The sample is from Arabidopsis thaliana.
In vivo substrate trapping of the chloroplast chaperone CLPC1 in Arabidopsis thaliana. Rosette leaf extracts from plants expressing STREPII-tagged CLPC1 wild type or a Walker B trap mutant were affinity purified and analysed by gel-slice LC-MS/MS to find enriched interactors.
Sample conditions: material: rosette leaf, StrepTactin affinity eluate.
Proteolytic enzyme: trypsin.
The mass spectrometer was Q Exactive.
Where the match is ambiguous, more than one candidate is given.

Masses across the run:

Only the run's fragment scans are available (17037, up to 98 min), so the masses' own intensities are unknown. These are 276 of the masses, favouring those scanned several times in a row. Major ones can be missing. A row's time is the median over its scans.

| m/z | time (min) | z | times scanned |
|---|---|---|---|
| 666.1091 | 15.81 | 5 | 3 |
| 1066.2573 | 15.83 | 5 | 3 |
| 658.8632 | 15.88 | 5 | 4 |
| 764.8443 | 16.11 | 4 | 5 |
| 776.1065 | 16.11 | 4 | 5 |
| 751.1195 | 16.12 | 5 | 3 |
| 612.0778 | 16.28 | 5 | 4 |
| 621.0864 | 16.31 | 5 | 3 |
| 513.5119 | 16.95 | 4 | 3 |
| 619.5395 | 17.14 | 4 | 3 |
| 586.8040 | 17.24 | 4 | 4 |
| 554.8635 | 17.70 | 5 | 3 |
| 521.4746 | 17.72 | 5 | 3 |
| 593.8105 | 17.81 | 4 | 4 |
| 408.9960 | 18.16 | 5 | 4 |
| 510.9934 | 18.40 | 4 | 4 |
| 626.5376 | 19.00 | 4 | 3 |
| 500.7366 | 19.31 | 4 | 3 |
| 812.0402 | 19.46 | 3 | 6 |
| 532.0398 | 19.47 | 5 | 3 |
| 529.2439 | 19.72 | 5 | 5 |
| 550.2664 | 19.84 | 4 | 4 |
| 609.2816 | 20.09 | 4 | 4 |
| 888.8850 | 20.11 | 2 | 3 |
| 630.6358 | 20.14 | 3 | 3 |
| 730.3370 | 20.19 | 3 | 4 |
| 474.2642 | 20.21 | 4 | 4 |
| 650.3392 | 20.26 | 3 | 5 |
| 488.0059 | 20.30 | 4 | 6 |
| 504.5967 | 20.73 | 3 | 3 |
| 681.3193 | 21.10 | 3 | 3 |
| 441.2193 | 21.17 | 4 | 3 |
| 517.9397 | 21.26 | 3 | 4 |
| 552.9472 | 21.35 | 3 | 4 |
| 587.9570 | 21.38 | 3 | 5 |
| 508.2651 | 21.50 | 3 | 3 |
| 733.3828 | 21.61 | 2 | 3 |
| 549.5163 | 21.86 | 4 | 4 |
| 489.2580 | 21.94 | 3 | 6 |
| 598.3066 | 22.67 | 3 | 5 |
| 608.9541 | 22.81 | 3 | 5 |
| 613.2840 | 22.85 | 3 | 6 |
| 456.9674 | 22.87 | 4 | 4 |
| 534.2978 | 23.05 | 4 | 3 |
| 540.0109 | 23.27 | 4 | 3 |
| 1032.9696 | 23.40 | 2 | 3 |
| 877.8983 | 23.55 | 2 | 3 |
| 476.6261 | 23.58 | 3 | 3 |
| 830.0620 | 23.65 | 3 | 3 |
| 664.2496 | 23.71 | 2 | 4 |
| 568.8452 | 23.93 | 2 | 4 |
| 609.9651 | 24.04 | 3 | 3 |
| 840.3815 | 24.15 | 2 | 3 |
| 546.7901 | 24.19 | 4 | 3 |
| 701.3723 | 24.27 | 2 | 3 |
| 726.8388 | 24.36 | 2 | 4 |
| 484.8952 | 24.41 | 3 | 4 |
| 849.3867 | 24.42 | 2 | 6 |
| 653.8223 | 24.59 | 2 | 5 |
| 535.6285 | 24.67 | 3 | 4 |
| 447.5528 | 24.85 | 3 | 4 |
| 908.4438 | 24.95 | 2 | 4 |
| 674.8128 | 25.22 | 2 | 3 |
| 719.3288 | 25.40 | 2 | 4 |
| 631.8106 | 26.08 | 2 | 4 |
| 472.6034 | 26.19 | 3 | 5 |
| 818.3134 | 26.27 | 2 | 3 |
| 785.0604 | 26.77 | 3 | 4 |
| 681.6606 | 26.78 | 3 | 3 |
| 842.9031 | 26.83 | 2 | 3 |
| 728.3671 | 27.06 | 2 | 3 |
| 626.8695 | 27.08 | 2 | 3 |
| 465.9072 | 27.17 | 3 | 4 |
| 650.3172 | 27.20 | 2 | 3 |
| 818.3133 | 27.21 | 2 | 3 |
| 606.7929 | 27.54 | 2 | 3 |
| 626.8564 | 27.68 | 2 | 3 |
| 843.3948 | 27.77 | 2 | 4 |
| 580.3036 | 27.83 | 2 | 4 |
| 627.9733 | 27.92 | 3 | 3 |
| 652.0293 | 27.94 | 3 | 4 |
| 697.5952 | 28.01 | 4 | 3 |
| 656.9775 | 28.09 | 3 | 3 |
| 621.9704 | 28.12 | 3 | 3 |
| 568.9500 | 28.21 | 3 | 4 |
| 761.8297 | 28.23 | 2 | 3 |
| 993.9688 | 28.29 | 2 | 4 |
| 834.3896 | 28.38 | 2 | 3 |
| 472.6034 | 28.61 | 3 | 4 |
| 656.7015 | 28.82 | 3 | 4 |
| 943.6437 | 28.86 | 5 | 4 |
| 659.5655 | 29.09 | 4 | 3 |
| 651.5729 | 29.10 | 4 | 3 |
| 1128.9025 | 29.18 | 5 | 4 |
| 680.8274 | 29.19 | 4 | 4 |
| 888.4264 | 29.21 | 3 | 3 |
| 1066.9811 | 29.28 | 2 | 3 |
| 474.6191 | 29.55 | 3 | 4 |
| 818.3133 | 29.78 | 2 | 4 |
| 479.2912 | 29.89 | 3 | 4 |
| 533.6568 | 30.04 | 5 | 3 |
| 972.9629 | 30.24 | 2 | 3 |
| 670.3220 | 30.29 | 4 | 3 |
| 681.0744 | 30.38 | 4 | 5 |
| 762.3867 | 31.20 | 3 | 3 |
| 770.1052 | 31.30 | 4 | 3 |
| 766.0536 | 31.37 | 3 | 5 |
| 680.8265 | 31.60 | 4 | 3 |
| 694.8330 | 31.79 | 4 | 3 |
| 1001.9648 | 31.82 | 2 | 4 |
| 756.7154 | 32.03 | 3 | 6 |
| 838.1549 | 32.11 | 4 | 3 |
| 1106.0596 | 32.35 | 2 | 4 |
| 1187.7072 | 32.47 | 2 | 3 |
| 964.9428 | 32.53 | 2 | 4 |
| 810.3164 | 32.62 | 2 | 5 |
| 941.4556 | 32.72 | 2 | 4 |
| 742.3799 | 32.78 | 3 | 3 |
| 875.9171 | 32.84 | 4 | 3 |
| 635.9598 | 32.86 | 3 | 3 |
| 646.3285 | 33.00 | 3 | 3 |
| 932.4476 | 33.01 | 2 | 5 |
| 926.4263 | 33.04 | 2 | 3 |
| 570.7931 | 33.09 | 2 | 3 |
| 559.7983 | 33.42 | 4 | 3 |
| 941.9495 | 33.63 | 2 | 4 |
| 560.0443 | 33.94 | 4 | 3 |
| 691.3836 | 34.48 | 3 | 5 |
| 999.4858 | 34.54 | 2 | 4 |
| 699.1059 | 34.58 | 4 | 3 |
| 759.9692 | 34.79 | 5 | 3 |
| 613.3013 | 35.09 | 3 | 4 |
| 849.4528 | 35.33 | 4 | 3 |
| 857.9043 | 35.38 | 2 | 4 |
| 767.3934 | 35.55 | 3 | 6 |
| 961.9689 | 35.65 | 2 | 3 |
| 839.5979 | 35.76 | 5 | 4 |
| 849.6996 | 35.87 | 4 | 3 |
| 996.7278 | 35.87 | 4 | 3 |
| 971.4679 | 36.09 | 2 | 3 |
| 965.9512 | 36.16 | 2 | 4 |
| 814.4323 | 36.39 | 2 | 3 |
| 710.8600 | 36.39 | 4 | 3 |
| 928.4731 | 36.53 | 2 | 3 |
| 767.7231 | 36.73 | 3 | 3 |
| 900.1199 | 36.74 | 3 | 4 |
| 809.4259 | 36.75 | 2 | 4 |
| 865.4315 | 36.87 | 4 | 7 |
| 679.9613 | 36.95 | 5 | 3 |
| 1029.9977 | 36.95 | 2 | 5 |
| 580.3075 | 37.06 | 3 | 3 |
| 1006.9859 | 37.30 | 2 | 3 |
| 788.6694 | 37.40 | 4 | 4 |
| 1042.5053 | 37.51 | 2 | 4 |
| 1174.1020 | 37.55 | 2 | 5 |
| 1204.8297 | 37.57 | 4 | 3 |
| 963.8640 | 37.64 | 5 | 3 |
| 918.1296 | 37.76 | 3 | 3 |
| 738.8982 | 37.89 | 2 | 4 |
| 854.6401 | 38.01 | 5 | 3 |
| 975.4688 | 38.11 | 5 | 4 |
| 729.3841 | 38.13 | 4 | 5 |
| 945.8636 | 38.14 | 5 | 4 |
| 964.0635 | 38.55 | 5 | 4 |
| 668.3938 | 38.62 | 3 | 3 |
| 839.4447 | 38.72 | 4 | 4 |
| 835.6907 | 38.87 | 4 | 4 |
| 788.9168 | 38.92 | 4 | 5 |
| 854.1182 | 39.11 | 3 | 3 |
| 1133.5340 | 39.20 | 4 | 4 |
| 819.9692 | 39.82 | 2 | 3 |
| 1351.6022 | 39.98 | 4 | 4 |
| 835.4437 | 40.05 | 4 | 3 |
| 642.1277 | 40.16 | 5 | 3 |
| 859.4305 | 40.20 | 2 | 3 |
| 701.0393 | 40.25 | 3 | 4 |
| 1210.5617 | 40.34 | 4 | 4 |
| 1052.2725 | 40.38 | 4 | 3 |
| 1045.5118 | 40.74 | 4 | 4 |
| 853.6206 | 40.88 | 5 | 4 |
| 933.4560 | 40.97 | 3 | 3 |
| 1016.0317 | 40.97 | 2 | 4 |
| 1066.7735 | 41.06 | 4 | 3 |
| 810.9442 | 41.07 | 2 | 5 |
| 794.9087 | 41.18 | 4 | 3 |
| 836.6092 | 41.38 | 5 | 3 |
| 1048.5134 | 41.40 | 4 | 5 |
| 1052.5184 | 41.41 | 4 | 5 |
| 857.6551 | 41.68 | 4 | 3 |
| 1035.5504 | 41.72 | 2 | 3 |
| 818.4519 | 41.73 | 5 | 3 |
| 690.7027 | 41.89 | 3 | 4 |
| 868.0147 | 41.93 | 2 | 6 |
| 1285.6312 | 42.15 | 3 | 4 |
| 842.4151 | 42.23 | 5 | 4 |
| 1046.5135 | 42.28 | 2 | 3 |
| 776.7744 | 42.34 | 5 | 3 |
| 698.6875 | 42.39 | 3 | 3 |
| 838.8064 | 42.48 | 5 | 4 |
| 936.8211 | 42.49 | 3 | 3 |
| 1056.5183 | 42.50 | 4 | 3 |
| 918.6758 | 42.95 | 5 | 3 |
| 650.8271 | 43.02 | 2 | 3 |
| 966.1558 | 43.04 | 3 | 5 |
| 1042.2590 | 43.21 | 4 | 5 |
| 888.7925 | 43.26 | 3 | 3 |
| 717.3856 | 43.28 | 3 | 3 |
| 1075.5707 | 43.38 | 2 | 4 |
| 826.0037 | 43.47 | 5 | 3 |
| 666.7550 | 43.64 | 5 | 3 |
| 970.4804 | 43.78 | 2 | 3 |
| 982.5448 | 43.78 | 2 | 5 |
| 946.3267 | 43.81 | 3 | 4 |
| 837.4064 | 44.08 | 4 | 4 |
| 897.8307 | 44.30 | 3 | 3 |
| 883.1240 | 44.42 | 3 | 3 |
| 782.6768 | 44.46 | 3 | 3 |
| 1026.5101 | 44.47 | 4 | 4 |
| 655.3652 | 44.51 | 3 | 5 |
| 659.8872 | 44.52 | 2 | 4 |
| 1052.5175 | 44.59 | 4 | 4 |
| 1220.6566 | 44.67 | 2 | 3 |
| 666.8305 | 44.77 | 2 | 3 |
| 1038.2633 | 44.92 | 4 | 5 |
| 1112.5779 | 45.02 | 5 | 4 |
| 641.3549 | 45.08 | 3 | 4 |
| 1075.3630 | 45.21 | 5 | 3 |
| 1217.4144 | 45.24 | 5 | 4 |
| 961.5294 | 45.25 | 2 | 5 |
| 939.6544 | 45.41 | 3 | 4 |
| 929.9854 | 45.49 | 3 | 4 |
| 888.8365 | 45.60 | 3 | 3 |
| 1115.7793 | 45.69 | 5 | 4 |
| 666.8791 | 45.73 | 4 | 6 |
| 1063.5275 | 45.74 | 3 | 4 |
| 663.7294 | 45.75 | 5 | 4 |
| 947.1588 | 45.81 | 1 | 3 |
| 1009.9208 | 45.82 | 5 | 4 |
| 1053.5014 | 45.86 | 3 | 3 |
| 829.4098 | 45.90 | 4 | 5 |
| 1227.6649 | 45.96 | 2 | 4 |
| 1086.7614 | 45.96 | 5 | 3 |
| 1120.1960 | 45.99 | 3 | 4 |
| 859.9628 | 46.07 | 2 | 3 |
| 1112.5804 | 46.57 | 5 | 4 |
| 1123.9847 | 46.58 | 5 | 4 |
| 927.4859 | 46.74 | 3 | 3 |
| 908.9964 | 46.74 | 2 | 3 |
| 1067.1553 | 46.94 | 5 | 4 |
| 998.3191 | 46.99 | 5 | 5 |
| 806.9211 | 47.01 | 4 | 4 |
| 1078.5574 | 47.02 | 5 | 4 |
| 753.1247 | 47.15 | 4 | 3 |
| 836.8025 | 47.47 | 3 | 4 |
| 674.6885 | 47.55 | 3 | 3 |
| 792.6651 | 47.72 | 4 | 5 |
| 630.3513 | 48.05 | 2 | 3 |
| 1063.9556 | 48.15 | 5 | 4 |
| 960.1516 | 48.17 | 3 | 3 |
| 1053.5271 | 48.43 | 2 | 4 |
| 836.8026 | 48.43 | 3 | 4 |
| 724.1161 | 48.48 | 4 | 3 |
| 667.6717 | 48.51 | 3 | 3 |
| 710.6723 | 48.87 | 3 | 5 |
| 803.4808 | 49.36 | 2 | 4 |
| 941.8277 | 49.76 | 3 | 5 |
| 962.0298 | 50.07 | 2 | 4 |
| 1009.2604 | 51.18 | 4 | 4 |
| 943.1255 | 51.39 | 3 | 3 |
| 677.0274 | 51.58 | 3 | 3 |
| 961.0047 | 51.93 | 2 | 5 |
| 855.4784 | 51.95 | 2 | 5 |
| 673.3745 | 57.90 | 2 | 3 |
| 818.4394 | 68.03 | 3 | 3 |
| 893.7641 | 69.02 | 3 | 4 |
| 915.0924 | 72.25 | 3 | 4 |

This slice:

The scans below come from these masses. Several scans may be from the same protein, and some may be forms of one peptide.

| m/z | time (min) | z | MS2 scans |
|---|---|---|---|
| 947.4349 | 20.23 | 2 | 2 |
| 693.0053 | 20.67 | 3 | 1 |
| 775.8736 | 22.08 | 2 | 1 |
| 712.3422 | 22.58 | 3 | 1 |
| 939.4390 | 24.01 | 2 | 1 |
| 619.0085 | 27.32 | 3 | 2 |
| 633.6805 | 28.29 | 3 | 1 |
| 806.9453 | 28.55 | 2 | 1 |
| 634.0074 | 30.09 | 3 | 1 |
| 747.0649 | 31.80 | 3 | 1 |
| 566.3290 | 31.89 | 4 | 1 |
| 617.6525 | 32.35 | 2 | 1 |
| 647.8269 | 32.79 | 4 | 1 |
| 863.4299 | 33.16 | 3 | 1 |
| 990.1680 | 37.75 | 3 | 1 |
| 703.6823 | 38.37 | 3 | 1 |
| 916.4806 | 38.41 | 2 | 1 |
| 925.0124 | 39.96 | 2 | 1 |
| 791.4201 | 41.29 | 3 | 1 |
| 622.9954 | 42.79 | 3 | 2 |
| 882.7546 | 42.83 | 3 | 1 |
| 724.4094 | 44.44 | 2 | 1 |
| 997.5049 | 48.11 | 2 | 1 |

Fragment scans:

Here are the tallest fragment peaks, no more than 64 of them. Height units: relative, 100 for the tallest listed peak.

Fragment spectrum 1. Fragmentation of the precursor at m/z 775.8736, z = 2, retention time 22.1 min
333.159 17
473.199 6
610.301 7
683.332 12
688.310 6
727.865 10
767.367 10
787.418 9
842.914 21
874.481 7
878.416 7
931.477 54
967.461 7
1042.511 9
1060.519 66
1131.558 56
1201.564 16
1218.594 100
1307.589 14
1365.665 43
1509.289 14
Matches: {"NAFSAEGSSNWRPK": 0.99}
Protein: Pentatricopeptide repeat-containing protein At1g02150 (At1g02150, Q8LPS6)
Ion assignments: 787.42 y6, 931.48 y8, 1060.52 y9, 1131.56 y10, 1218.59 y11, 1365.67 y12, 683.33 y12²⁺, 333.16 b3, 1307.59 b12, 1042.51 y9-H2O, 1201.56 y11-NH3, 767.37 prec-NH3²⁺

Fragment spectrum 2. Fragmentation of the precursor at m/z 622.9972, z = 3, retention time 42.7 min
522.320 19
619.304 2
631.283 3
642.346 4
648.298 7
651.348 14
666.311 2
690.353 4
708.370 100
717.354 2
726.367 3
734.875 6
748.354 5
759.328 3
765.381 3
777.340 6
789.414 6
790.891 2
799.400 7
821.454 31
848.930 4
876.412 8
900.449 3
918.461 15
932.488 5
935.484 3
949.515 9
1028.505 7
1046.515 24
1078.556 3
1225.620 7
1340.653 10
Matches: {"GLVEKDFEQIGEFLSR": 0.90}
Protein: Serine hydroxymethyltransferase 4 (SHM4, O23254)
Ion assignments: 651.35 y5, 708.37 y6, 821.45 y7, 949.52 y8, 1078.56 y9, 1225.62 y10, 1340.65 y11, 734.88 y12²⁺, 799.40 y13²⁺, 848.93 y14²⁺, 642.35 b6, 789.41 b7, 918.46 b8, 1046.52 b9, 690.35 y6-H2O, 932.49 y8-NH3, 726.37 y12-NH3²⁺, 790.89 y13-NH3²⁺, 900.45 b8-H2O, 1028.51 b9-H2O

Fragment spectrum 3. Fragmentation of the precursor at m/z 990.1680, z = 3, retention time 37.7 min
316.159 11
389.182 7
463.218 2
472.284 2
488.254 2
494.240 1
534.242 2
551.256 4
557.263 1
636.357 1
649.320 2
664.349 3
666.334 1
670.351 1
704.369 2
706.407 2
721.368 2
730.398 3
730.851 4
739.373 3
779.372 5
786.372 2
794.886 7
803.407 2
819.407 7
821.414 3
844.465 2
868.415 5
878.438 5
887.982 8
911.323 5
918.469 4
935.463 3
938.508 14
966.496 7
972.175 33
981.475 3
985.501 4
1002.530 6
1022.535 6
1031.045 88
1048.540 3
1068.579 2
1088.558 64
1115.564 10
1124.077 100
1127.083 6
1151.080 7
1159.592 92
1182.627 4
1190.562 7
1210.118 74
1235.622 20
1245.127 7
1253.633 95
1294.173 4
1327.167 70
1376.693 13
Matches: {"SEVFSTAADGQTSVEINVLQGEREFVR": 0.99}
Protein: Heat shock 70 kDa protein 6, chloroplastic (HSP70-6, Q9STW6) (or a close relative)
Ion assignments: 706.41 y5, 730.40 y12²⁺, 844.47 y14²⁺, 887.98 y15²⁺, 938.51 y16²⁺, 1002.53 y17²⁺, 1031.05 y18²⁺, 1088.56 y19²⁺, 1124.08 y20²⁺, 1159.59 y21²⁺, 1210.12 y22²⁺, 1253.63 y23²⁺, 1327.17 y24²⁺, 1376.69 y25²⁺, 463.22 b4, 1022.54 y18-NH3²⁺, 1115.56 y20-NH3²⁺, 1151.08 y21-NH3²⁺, 1245.13 y23-NH3²⁺

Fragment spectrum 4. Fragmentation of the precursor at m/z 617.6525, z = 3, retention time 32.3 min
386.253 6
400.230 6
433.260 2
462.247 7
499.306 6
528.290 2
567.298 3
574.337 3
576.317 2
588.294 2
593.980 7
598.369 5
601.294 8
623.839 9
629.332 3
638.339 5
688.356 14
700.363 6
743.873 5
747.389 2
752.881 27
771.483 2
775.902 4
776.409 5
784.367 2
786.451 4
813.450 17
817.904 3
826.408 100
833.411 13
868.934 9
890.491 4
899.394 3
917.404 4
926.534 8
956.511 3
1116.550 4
Matches: {"AKFEELC(cam)SDLLDRVR": 0.90}
Protein: Heat shock 70 kDa protein 6, chloroplastic (HSP70-6, Q9STW6)
Ion assignments: 771.48 y6, 386.25 y6²⁺, 567.30 y9²⁺, 623.84 y10²⁺, 688.36 y11²⁺, 752.88 y12²⁺, 826.41 y13²⁺, 593.98 y14³⁺, 528.29 y4-NH3, 956.51 y8-NH3, 1116.55 y9-NH3, 743.87 y12-H2O²⁺, 817.90 y13-NH3²⁺, 700.36 b6-H2O

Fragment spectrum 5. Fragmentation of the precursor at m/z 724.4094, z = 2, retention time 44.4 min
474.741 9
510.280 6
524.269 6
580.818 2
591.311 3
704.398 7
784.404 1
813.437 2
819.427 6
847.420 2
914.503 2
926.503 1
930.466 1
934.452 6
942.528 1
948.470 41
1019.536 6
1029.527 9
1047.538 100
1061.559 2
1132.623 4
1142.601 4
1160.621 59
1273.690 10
Matches: {"LSFKDIDEVILVG": 0.99}
Protein: Heat shock 70 kDa protein 6, chloroplastic (HSP70-6, Q9STW6) (or a close relative)
Ion assignments: 591.31 b5, 704.40 b6, 819.43 b7, 948.47 b8, 474.74 b8²⁺, 1047.54 b9, 524.27 b9²⁺, 1160.62 b10, 580.82 b10²⁺, 1273.69 b11, 930.47 b8-H2O, 1029.53 b9-H2O, 1142.60 b10-H2O, 1019.54 a9, 1132.62 a10

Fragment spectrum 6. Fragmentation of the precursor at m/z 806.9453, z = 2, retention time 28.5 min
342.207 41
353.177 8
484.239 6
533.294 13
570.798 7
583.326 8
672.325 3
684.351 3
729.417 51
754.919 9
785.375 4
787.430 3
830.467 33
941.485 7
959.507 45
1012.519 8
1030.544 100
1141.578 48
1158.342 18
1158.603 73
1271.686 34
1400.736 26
Matches: {"VIEIQAETPVSEAVK": 0.99}
Protein: SNF1-related protein kinase regulatory subunit gamma-1-like (CBSCBS2, Q9CAR3)
Ion assignments: 533.29 y5, 729.42 y7, 830.47 y8, 959.51 y9, 1030.54 y10, 1158.60 y11, 1271.69 y12, 1400.74 y13, 342.21 b3, 1141.58 y11-NH3, 570.80 y11-H2O²⁺, 484.24 internal-PVSEA

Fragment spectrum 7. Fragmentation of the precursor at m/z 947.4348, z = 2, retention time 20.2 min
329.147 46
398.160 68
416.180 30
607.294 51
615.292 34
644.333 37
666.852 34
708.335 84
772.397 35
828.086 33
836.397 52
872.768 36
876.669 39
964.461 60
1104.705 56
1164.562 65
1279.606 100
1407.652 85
Matches: {"DAAASAQDSLQQTGQQM(ox)K": 0.99}
Protein: hypothetical protein (AT9943_LOCUS9901, A0A7G2EF84)
Ion assignments: 607.29 y5, 708.34 y6, 836.40 y7, 964.46 y8, 1164.56 y10, 1279.61 y11, 1407.65 y12, 329.15 b4, 416.18 b5, 772.40 y7-CH4SO, 398.16 b5-H2O

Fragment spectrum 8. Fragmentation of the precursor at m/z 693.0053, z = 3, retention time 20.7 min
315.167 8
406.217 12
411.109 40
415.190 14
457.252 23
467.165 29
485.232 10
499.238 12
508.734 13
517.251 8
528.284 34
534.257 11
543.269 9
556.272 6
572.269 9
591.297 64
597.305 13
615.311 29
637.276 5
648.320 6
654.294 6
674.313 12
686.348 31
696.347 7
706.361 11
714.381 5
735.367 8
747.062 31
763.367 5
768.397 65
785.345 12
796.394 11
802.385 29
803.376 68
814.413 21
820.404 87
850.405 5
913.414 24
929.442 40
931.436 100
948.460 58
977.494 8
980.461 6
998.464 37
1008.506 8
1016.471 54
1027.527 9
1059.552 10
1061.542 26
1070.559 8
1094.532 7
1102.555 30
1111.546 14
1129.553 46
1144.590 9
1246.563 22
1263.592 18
Matches: {"AKDAAASAQDSLQQTGQQMK": 0.99}
Protein: hypothetical protein (AT9943_LOCUS9901, A0A7G2EF84)
Ion assignments: 406.22 y3, 591.30 y5, 820.40 y7, 948.46 y8, 1061.54 y9, 1263.59 y11, 315.17 b3, 528.28 b6, 615.31 b7, 686.35 b8, 814.41 b9, 929.44 b10, 1016.47 b11, 508.73 b11²⁺, 1129.55 b12, 517.25 y4-NH3, 802.39 y7-H2O, 803.38 y7-NH3, 931.44 y8-NH3, 1246.56 y11-NH3, 597.31 b7-H2O, 796.39 b9-H2O, 998.46 b11-H2O, 1111.55 b12-H2O, 556.27 b12-H2O²⁺, 763.37 b16-H2O²⁺

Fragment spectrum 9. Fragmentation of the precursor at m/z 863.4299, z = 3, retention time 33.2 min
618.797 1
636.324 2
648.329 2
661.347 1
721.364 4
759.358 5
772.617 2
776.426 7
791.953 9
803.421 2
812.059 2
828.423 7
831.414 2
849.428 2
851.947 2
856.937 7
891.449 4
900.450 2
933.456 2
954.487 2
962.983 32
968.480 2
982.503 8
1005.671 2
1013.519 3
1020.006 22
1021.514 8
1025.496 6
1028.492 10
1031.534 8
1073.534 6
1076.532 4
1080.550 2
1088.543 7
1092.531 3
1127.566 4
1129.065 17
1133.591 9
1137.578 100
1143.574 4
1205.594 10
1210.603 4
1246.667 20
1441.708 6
Matches: {"ATYTLNPDGTIHVLNETWSN(deam)GKR": 0.80}
Protein: Temperature-induced lipocalin-1 (TIL, Q9FGT8), if the peptide is right
Ion assignments: 849.43 y7, 1205.59 y10, 1441.71 y12, 721.36 y12²⁺, 828.42 y14²⁺, 856.94 y15²⁺, 962.98 y17²⁺, 1020.01 y18²⁺, 1076.53 y19²⁺, 831.41 y7-H2O

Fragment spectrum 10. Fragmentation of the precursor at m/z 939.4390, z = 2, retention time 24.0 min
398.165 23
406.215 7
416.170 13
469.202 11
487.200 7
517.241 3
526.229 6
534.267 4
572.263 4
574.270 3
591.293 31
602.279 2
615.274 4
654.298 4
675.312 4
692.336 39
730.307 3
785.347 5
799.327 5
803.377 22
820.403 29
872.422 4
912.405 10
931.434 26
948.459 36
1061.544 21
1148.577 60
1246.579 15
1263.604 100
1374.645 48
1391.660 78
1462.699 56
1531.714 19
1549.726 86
Against scan 7, the neutral mass is about 15.99 Da lighter. Shifted by that mass: scan 7's y5 to 591.29, y6 to 692.34, y7 to 820.40, y8 to 948.46, y10 to 1148.58.
Matches: {"DAAASAQDSLQQTGQQMK": 0.99}
Protein: hypothetical protein (AT9943_LOCUS9901, A0A7G2EF84)
Ion assignments: 406.22 y3, 534.27 y4, 591.29 y5, 692.34 y6, 820.40 y7, 948.46 y8, 1061.54 y9, 1148.58 y10, 1263.60 y11, 1391.66 y12, 1462.70 y13, 1549.73 y14, 615.27 b7, 730.31 b8, 517.24 y4-NH3, 574.27 y5-NH3, 675.31 y6-NH3, 803.38 y7-NH3, 931.43 y8-NH3, 1246.58 y11-NH3, 1374.65 y12-NH3, 1531.71 y14-H2O, 398.17 b5-H2O, 469.20 b6-H2O, 799.33 b9-H2O, 912.41 b10-H2O

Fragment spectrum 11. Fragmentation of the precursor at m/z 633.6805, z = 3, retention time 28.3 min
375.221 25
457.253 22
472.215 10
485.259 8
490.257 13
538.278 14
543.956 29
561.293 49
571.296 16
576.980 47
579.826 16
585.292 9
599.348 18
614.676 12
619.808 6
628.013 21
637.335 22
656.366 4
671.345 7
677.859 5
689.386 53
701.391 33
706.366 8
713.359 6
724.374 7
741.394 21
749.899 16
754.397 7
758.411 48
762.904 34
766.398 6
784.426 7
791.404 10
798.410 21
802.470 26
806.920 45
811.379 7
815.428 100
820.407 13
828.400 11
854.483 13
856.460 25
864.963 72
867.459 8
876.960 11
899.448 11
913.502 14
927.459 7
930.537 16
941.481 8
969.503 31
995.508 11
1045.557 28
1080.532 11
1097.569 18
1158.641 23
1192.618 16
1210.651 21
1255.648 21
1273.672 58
Matches: {"GLVNNKDLDQLKADVEK": 0.99}
Protein: Serine hydroxymethyltransferase 4 (SHM4, O23254)
Ion assignments: 375.22 y3, 490.26 y4, 561.29 y5, 689.39 y6, 802.47 y7, 930.54 y8, 1045.56 y9, 1158.64 y10, 579.83 y10²⁺, 1273.67 y11, 637.34 y11²⁺, 701.39 y12²⁺, 758.41 y13²⁺, 815.43 y14²⁺, 543.96 y14³⁺, 864.96 y15²⁺, 576.98 y15³⁺, 614.68 y16³⁺, 741.39 b7, 854.48 b8, 969.50 b9, 485.26 b9²⁺, 1097.57 b10, 1210.65 b11, 762.90 b14²⁺, 876.96 b16²⁺, 913.50 y8-NH3, 457.25 y8-NH3²⁺, 1255.65 y11-H2O, 749.90 y13-NH3²⁺, 806.92 y14-NH3²⁺, 856.46 y15-NH3²⁺, 724.37 b7-NH3, 1080.53 b10-NH3, 754.40 b14-NH3²⁺, 628.01 prec-NH3³⁺, 472.22 internal-NNKD

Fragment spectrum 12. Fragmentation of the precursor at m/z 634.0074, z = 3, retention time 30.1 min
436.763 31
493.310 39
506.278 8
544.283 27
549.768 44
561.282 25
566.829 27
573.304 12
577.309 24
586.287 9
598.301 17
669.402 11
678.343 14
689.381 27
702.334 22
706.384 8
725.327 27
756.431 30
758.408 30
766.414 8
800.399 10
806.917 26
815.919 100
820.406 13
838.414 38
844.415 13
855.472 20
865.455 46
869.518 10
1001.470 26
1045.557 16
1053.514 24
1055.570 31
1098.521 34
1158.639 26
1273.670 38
Against scan 11, this peptide measures about 0.98 Da heavier. The peaks in common include scan 11's y5, y6, y9, y10, y11 and y13²⁺. Moved by the same mass, divided by the ion's charge: that scan's b8 to 855.47, y14²⁺ to 815.92, y14³⁺ to 544.28, y15²⁺ to 865.46, y15³⁺ to 577.31.
Matches: {"GLVN(deam)NKDLDQLKADVEK": 0.90, "GLVNN(deam)KDLDQLKADVEK": 0.05}
The doubt is over which residue is modified.
Protein: Serine hydroxymethyltransferase 4 (SHM4, O23254)
Ion assignments, taking the likeliest candidate: 561.28 y5, 689.38 y6, 1045.56 y9, 1158.64 y10, 1273.67 y11, 758.41 y13²⁺, 815.92 y14²⁺, 544.28 y14³⁺, 865.46 y15²⁺, 577.31 y15³⁺, 855.47 b8, 549.77 b10²⁺, 806.92 y14-H2O²⁺

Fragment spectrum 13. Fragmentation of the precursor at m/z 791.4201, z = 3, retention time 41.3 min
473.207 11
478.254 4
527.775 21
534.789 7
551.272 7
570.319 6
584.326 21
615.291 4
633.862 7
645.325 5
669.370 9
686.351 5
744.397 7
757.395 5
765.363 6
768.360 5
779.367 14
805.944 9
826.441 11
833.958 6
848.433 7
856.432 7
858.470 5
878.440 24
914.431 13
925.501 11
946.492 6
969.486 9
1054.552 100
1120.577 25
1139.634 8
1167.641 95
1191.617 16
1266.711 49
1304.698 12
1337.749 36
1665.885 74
Matches: {"VVLQRDDVELVAVNDPFITTE": 0.90}
Protein: Glyceraldehyde-3-phosphate dehydrogenase GAPC2, cytosolic (GAPC2, Q9FX54) (or a close relative)
Ion assignments: 826.44 b7, 925.50 b8, 1054.55 b9, 527.78 b9²⁺, 1167.64 b10, 584.33 b10²⁺, 1266.71 b11, 633.86 b11²⁺, 1337.75 b12, 669.37 b12²⁺, 1665.89 b15, 946.49 b17-H2O²⁺

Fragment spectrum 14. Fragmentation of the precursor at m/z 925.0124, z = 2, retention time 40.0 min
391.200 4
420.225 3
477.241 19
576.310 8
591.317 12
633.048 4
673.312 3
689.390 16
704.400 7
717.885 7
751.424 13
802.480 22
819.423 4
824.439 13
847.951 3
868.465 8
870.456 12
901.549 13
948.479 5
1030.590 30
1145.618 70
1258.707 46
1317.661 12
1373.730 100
Compared with scan 5, this peptide measures about 401.21 Da heavier. Recurring here: that scan's b5, b6, b7 and b8.
Matches: {"LSFKDIDEVILVGGSTR": 0.99}
Protein: Heat shock 70 kDa protein 6, chloroplastic (HSP70-6, Q9STW6) (or a close relative)
Ion assignments: 420.23 y4, 477.24 y5, 576.31 y6, 689.39 y7, 802.48 y8, 901.55 y9, 1030.59 y10, 1145.62 y11, 1258.71 y12, 1373.73 y13, 751.42 y14²⁺, 868.47 y16²⁺, 591.32 b5, 704.40 b6, 819.42 b7, 948.48 b8, 391.20 internal-FKD

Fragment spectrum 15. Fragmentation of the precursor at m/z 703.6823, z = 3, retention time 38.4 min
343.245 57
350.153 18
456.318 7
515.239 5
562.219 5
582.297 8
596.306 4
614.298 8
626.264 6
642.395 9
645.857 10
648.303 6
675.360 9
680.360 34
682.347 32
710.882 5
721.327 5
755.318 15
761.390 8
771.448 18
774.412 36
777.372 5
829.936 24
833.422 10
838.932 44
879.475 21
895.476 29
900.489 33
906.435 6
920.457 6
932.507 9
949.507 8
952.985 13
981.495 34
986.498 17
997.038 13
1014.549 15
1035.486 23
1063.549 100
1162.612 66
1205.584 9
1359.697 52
Matches: {"M(ox)GDIEGAEKVYEEWLPVK": 0.99}
Protein: Pentatricopeptide repeat-containing protein At1g02150 (At1g02150, Q8LPS6)
Ion assignments: 456.32 y4, 642.40 y5, 771.45 y6, 900.49 y7, 1063.55 y8, 1162.61 y9, 645.86 y10²⁺, 774.41 y13²⁺, 838.93 y14²⁺, 895.48 y15²⁺, 952.99 y16²⁺, 981.50 y17²⁺, 562.22 b5, 829.94 y14-H2O²⁺, 755.32 b8-CH4SO, 515.24 b10-NH3²⁺, 682.35 prec-CH4SO³⁺

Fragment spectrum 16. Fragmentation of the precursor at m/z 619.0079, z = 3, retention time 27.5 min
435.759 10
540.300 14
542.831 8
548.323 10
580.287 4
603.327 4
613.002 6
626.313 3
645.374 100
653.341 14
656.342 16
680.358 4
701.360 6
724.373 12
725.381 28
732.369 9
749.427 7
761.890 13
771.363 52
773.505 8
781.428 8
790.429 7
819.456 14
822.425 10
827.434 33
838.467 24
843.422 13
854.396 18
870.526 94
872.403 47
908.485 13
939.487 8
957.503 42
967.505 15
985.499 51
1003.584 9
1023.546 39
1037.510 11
Matches: {"VRGDLDDTLPKPYLPR": 0.90}
Protein: Peroxygenase 2 (PXG2, Q9FLN9)
Ion assignments: 548.32 y4, 645.37 y5, 870.53 y7, 435.76 y7²⁺, 542.83 y9²⁺, 656.34 b6, 771.36 b7, 872.40 b8, 985.50 b9, 854.40 b8-H2O, 957.50 a9, 613.00 prec-H2O³⁺

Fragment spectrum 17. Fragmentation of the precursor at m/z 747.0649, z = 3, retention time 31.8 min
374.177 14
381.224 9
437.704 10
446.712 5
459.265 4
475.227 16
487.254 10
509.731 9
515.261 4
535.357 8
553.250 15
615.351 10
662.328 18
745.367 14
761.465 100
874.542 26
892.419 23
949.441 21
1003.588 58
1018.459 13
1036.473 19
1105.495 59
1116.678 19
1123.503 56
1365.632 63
Matches: {"RPSSSFTEGSSIEIPEFLKK": 0.99}
Protein: Cell division protein FtsZ homolog 2-2, chloroplastic (FTSZ2-2, Q9LXJ0)
Ion assignments: 535.36 y4, 761.47 y6, 874.54 y7, 1003.59 y8, 1116.68 y9, 515.26 b5, 662.33 b6, 892.42 b8, 446.71 b8²⁺, 949.44 b9, 475.23 b9²⁺, 1036.47 b10, 1123.50 b11, 1365.63 b13, 745.37 b7-H2O, 437.70 b8-H2O²⁺, 1018.46 b10-H2O, 509.73 b10-H2O²⁺, 1105.50 b11-H2O, 553.25 b11-H2O²⁺, 487.25 internal-IPEF, 615.35 internal-PEFLK

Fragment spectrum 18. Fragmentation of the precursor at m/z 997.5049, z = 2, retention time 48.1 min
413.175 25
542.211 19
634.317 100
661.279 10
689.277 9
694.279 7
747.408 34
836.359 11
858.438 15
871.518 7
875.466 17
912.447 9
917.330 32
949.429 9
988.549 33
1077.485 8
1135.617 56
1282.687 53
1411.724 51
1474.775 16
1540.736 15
Matches: {"GIPDAEEFFLQLPENFK": 0.99}
Protein: Pentatricopeptide repeat-containing protein At1g02150 (At1g02150, Q8LPS6)
Ion assignments: 634.32 y5, 747.41 y6, 875.47 y7, 988.55 y8, 1135.62 y9, 1282.69 y10, 1411.72 y11, 912.45 y15²⁺, 858.44 y7-NH3, 542.21 internal-PDAEE, 689.28 internal-PDAEEF

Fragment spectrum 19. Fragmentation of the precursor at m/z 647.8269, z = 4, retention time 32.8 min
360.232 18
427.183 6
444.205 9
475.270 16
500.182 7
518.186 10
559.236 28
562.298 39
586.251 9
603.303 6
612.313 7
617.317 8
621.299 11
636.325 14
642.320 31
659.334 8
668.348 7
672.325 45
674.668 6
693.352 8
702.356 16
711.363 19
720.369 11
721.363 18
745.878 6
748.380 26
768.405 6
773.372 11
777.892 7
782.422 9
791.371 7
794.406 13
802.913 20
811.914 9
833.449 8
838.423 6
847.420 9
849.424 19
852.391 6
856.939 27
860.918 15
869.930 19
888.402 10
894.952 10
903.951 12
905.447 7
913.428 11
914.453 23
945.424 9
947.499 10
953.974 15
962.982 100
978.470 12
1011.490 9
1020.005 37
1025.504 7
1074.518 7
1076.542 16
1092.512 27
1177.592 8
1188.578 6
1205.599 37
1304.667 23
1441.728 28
Matches: {"ATYTLNPDGTIHVLNETWSN(deam)GKR": 0.98}
Protein: Temperature-induced lipocalin-1 (TIL, Q9FGT8)
Ion assignments: 360.23 y3, 475.27 y4, 562.30 y5, 748.38 y6, 849.42 y7, 978.47 y8, 1092.51 y9, 1205.60 y10, 603.30 y10²⁺, 1304.67 y11, 1441.73 y12, 721.36 y12²⁺, 777.89 y13²⁺, 856.94 y15²⁺, 914.45 y16²⁺, 962.98 y17²⁺, 642.32 y17³⁺, 1020.01 y18²⁺, 1076.54 y19²⁺, 1188.58 y10-NH3, 905.45 y16-H2O²⁺, 953.97 y17-H2O²⁺, 1011.49 y18-NH3²⁺, 621.30 internal-PDGTIH

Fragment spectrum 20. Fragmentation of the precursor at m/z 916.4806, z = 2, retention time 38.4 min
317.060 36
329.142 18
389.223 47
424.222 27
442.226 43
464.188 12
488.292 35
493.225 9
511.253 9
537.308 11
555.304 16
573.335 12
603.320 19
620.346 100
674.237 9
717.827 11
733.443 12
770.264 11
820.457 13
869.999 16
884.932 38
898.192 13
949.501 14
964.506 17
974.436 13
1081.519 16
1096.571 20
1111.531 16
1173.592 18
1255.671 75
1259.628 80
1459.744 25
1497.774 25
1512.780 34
Matches: {"ISATSIYFESLPYKVN": 0.90}
Protein: Serine hydroxymethyltransferase 4 (SHM4, O23254)
Ion assignments: 620.35 y5, 820.46 y7, 949.50 y8, 1096.57 y9, 1259.63 y10, 1459.74 y12, 573.34 b6, 603.32 y5-NH3, 442.23 b5-H2O, 555.30 b6-H2O, 1081.52 b10-H2O, 424.22 internal-IYF, 511.25 internal-SIYF

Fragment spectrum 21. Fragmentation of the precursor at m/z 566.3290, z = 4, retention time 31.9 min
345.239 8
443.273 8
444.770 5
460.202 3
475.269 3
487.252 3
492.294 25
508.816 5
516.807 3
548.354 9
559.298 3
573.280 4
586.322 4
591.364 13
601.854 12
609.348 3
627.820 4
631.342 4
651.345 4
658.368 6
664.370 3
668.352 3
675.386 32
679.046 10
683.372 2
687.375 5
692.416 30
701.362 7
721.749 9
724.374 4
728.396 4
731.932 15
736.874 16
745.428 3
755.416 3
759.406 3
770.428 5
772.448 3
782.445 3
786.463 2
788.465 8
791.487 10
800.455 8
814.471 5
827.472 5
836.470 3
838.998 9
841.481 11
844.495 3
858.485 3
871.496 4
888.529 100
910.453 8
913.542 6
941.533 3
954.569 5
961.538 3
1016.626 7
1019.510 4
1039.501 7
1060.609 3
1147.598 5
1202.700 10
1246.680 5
Matches: {"VKDDKTLLFGEKPVTVFGIR": 0.99}
Protein: Glyceraldehyde-3-phosphate dehydrogenase GAPC2, cytosolic (GAPC2, Q9FX54)
Ion assignments: 492.29 y4, 591.36 y5, 692.42 y6, 791.49 y7, 888.53 y8, 444.77 y8²⁺, 1016.63 y9, 508.82 y9²⁺, 1202.70 y11, 601.85 y11²⁺, 675.39 y12²⁺, 731.93 y13²⁺, 788.47 y14²⁺, 839.00 y15²⁺, 679.05 y18³⁺, 721.75 y19³⁺, 586.32 b5, 687.38 b6, 800.46 b7, 913.54 b8, 1060.61 b9, 1246.68 b11, 836.47 b15²⁺, 475.27 y4-NH3, 871.50 y8-NH3, 782.45 b7-H2O, 827.47 b15-H2O²⁺, 487.25 internal-KDDK

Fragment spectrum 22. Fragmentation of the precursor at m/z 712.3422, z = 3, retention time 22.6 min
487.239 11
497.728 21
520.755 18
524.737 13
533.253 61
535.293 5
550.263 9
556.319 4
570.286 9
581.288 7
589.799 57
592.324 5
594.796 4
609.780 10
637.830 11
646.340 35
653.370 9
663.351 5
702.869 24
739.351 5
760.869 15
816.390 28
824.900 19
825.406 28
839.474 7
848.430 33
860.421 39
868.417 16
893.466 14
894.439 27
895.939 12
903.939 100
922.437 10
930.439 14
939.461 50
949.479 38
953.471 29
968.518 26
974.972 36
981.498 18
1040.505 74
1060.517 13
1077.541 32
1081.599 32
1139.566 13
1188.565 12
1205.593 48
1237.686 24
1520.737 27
Against scan 10, the neutral mass is about 257.14 Da heavier. Moved by the same mass: that scan's y3 to 663.35 (y5 here), y5 to 848.43 (y7 here), y6 to 949.48 (y8 here), y7 to 1077.54 (y9 here), y8 to 1205.59 (y10 here).
Matches: {"DAAASAQDSLQQTGQQMKEK": 0.99}
Protein: hypothetical protein (AT9943_LOCUS9901, A0A7G2EF84)
Ion assignments: 535.29 y4, 663.35 y5, 848.43 y7, 949.48 y8, 1077.54 y9, 1205.59 y10, 1520.74 y13, 760.87 y13²⁺, 824.90 y14²⁺, 860.42 y15²⁺, 903.94 y16²⁺, 939.46 y17²⁺, 974.97 y18²⁺, 930.44 b18²⁺, 1060.52 y9-NH3, 1188.57 y10-NH3, 594.80 y10-NH3²⁺, 816.39 y14-NH3²⁺, 825.41 y14²⁺ isotope

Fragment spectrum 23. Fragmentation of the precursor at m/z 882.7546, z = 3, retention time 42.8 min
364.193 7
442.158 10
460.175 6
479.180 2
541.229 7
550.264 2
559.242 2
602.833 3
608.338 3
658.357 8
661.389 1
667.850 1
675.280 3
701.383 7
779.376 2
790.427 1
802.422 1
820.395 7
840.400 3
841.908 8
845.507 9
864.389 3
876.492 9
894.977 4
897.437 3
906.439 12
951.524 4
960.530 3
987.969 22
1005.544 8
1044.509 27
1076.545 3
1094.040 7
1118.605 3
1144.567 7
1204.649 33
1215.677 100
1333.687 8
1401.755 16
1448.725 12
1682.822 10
Matches: {"DDQTVLYESFDEPFDGRWIVSK": 0.99}
Protein: Calnexin homolog 1 (CNX1, P29402)
Ion assignments: 845.51 y7, 960.53 y8, 1204.65 y10, 602.83 y10²⁺, 1333.69 y11, 1448.73 y12, 1682.82 y14, 841.91 y14²⁺, 906.44 y15²⁺, 987.97 y16²⁺, 1044.51 y17²⁺, 1094.04 y18²⁺, 1144.57 y19²⁺, 460.18 b4, 559.24 b5, 897.44 y15-H2O²⁺, 442.16 b4-H2O, 541.23 b5-H2O, 479.18 internal-ESFD

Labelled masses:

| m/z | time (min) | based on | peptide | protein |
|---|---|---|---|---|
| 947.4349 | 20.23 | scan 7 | DAAASAQDSLQQTGQQM(ox)K | hypothetical protein (A0A7G2EF84) |
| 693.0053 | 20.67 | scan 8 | AKDAAASAQDSLQQTGQQMK | hypothetical protein (A0A7G2EF84) |
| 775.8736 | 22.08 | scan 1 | NAFSAEGSSNWRPK | At1g02150 |
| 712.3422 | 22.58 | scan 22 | DAAASAQDSLQQTGQQMKEK | hypothetical protein (A0A7G2EF84) |
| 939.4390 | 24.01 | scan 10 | DAAASAQDSLQQTGQQMK | hypothetical protein (A0A7G2EF84) |
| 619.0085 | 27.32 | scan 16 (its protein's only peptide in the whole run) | VRGDLDDTLPKPYLPR | PXG2 (rests on one peptide) |
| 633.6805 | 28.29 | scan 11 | GLVNNKDLDQLKADVEK | SHM4 |
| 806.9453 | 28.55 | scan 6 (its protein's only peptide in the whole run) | VIEIQAETPVSEAVK | CBSCBS2 (rests on one peptide) |
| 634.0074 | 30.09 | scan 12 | GLVN(deam)NKDLDQLKADVEK (site uncertain) | SHM4 |
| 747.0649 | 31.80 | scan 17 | RPSSSFTEGSSIEIPEFLKK | FTSZ2-2 |
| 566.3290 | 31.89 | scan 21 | VKDDKTLLFGEKPVTVFGIR | GAPC2 |
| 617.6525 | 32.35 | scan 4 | AKFEELC(cam)SDLLDRVR | HSP70-6 |
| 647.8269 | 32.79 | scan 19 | ATYTLNPDGTIHVLNETWSN(deam)GKR | TIL |
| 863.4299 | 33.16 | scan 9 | ATYTLNPDGTIHVLNETWSN(deam)GKR (uncertain) | TIL, if the peptide is right |
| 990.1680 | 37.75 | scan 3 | SEVFSTAADGQTSVEINVLQGEREFVR | HSP70-6 (or a close relative) |
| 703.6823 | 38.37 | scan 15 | M(ox)GDIEGAEKVYEEWLPVK | At1g02150 |
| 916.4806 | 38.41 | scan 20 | ISATSIYFESLPYKVN | SHM4 |
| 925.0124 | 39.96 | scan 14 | LSFKDIDEVILVGGSTR | HSP70-6 (or a close relative) |
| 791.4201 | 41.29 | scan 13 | VVLQRDDVELVAVNDPFITTE | GAPC2 (or a close relative) |
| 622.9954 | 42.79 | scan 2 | GLVEKDFEQIGEFLSR | SHM4 |
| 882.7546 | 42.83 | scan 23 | DDQTVLYESFDEPFDGRWIVSK | CNX1 |
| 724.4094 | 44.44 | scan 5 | LSFKDIDEVILVG | HSP70-6 (or a close relative) |
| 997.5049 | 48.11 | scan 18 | GIPDAEEFFLQLPENFK | At1g02150 |

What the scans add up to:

- Scans 1, 15 and 18: 3 peptides of Pentatricopeptide repeat-containing protein At1g02150 (At1g02150, Q8LPS6). These scans cover residues 151-167, 358-375 and 440-453 of its 524 residues.
- Scans 2, 11, 12 and 20: 3 peptides of Serine hydroxymethyltransferase 4 (SHM4, O23254). These scans cover residues 147-162, 399-414 and 436-452 of its 471 residues.
- Scans 3, 4, 5 and 14: 4 peptides of Heat shock 70 kDa protein 6, chloroplastic (HSP70-6, Q9STW6). These scans cover residues 374-388, 400-416 and 494-520 of its 718 residues. 3 of the peptides could also come from a close relative.
- Scans 7, 8, 10 and 22: 3 peptides of hypothetical protein (AT9943_LOCUS9901, A0A7G2EF84). These scans cover residues 48-69 of its 87 residues.
- Scans 13 and 21: 2 peptides of Glyceraldehyde-3-phosphate dehydrogenase GAPC2, cytosolic (GAPC2, Q9FX54). These scans cover residues 23-43 and 65-84 of its 338 residues. 1 of the peptides could also come from a close relative.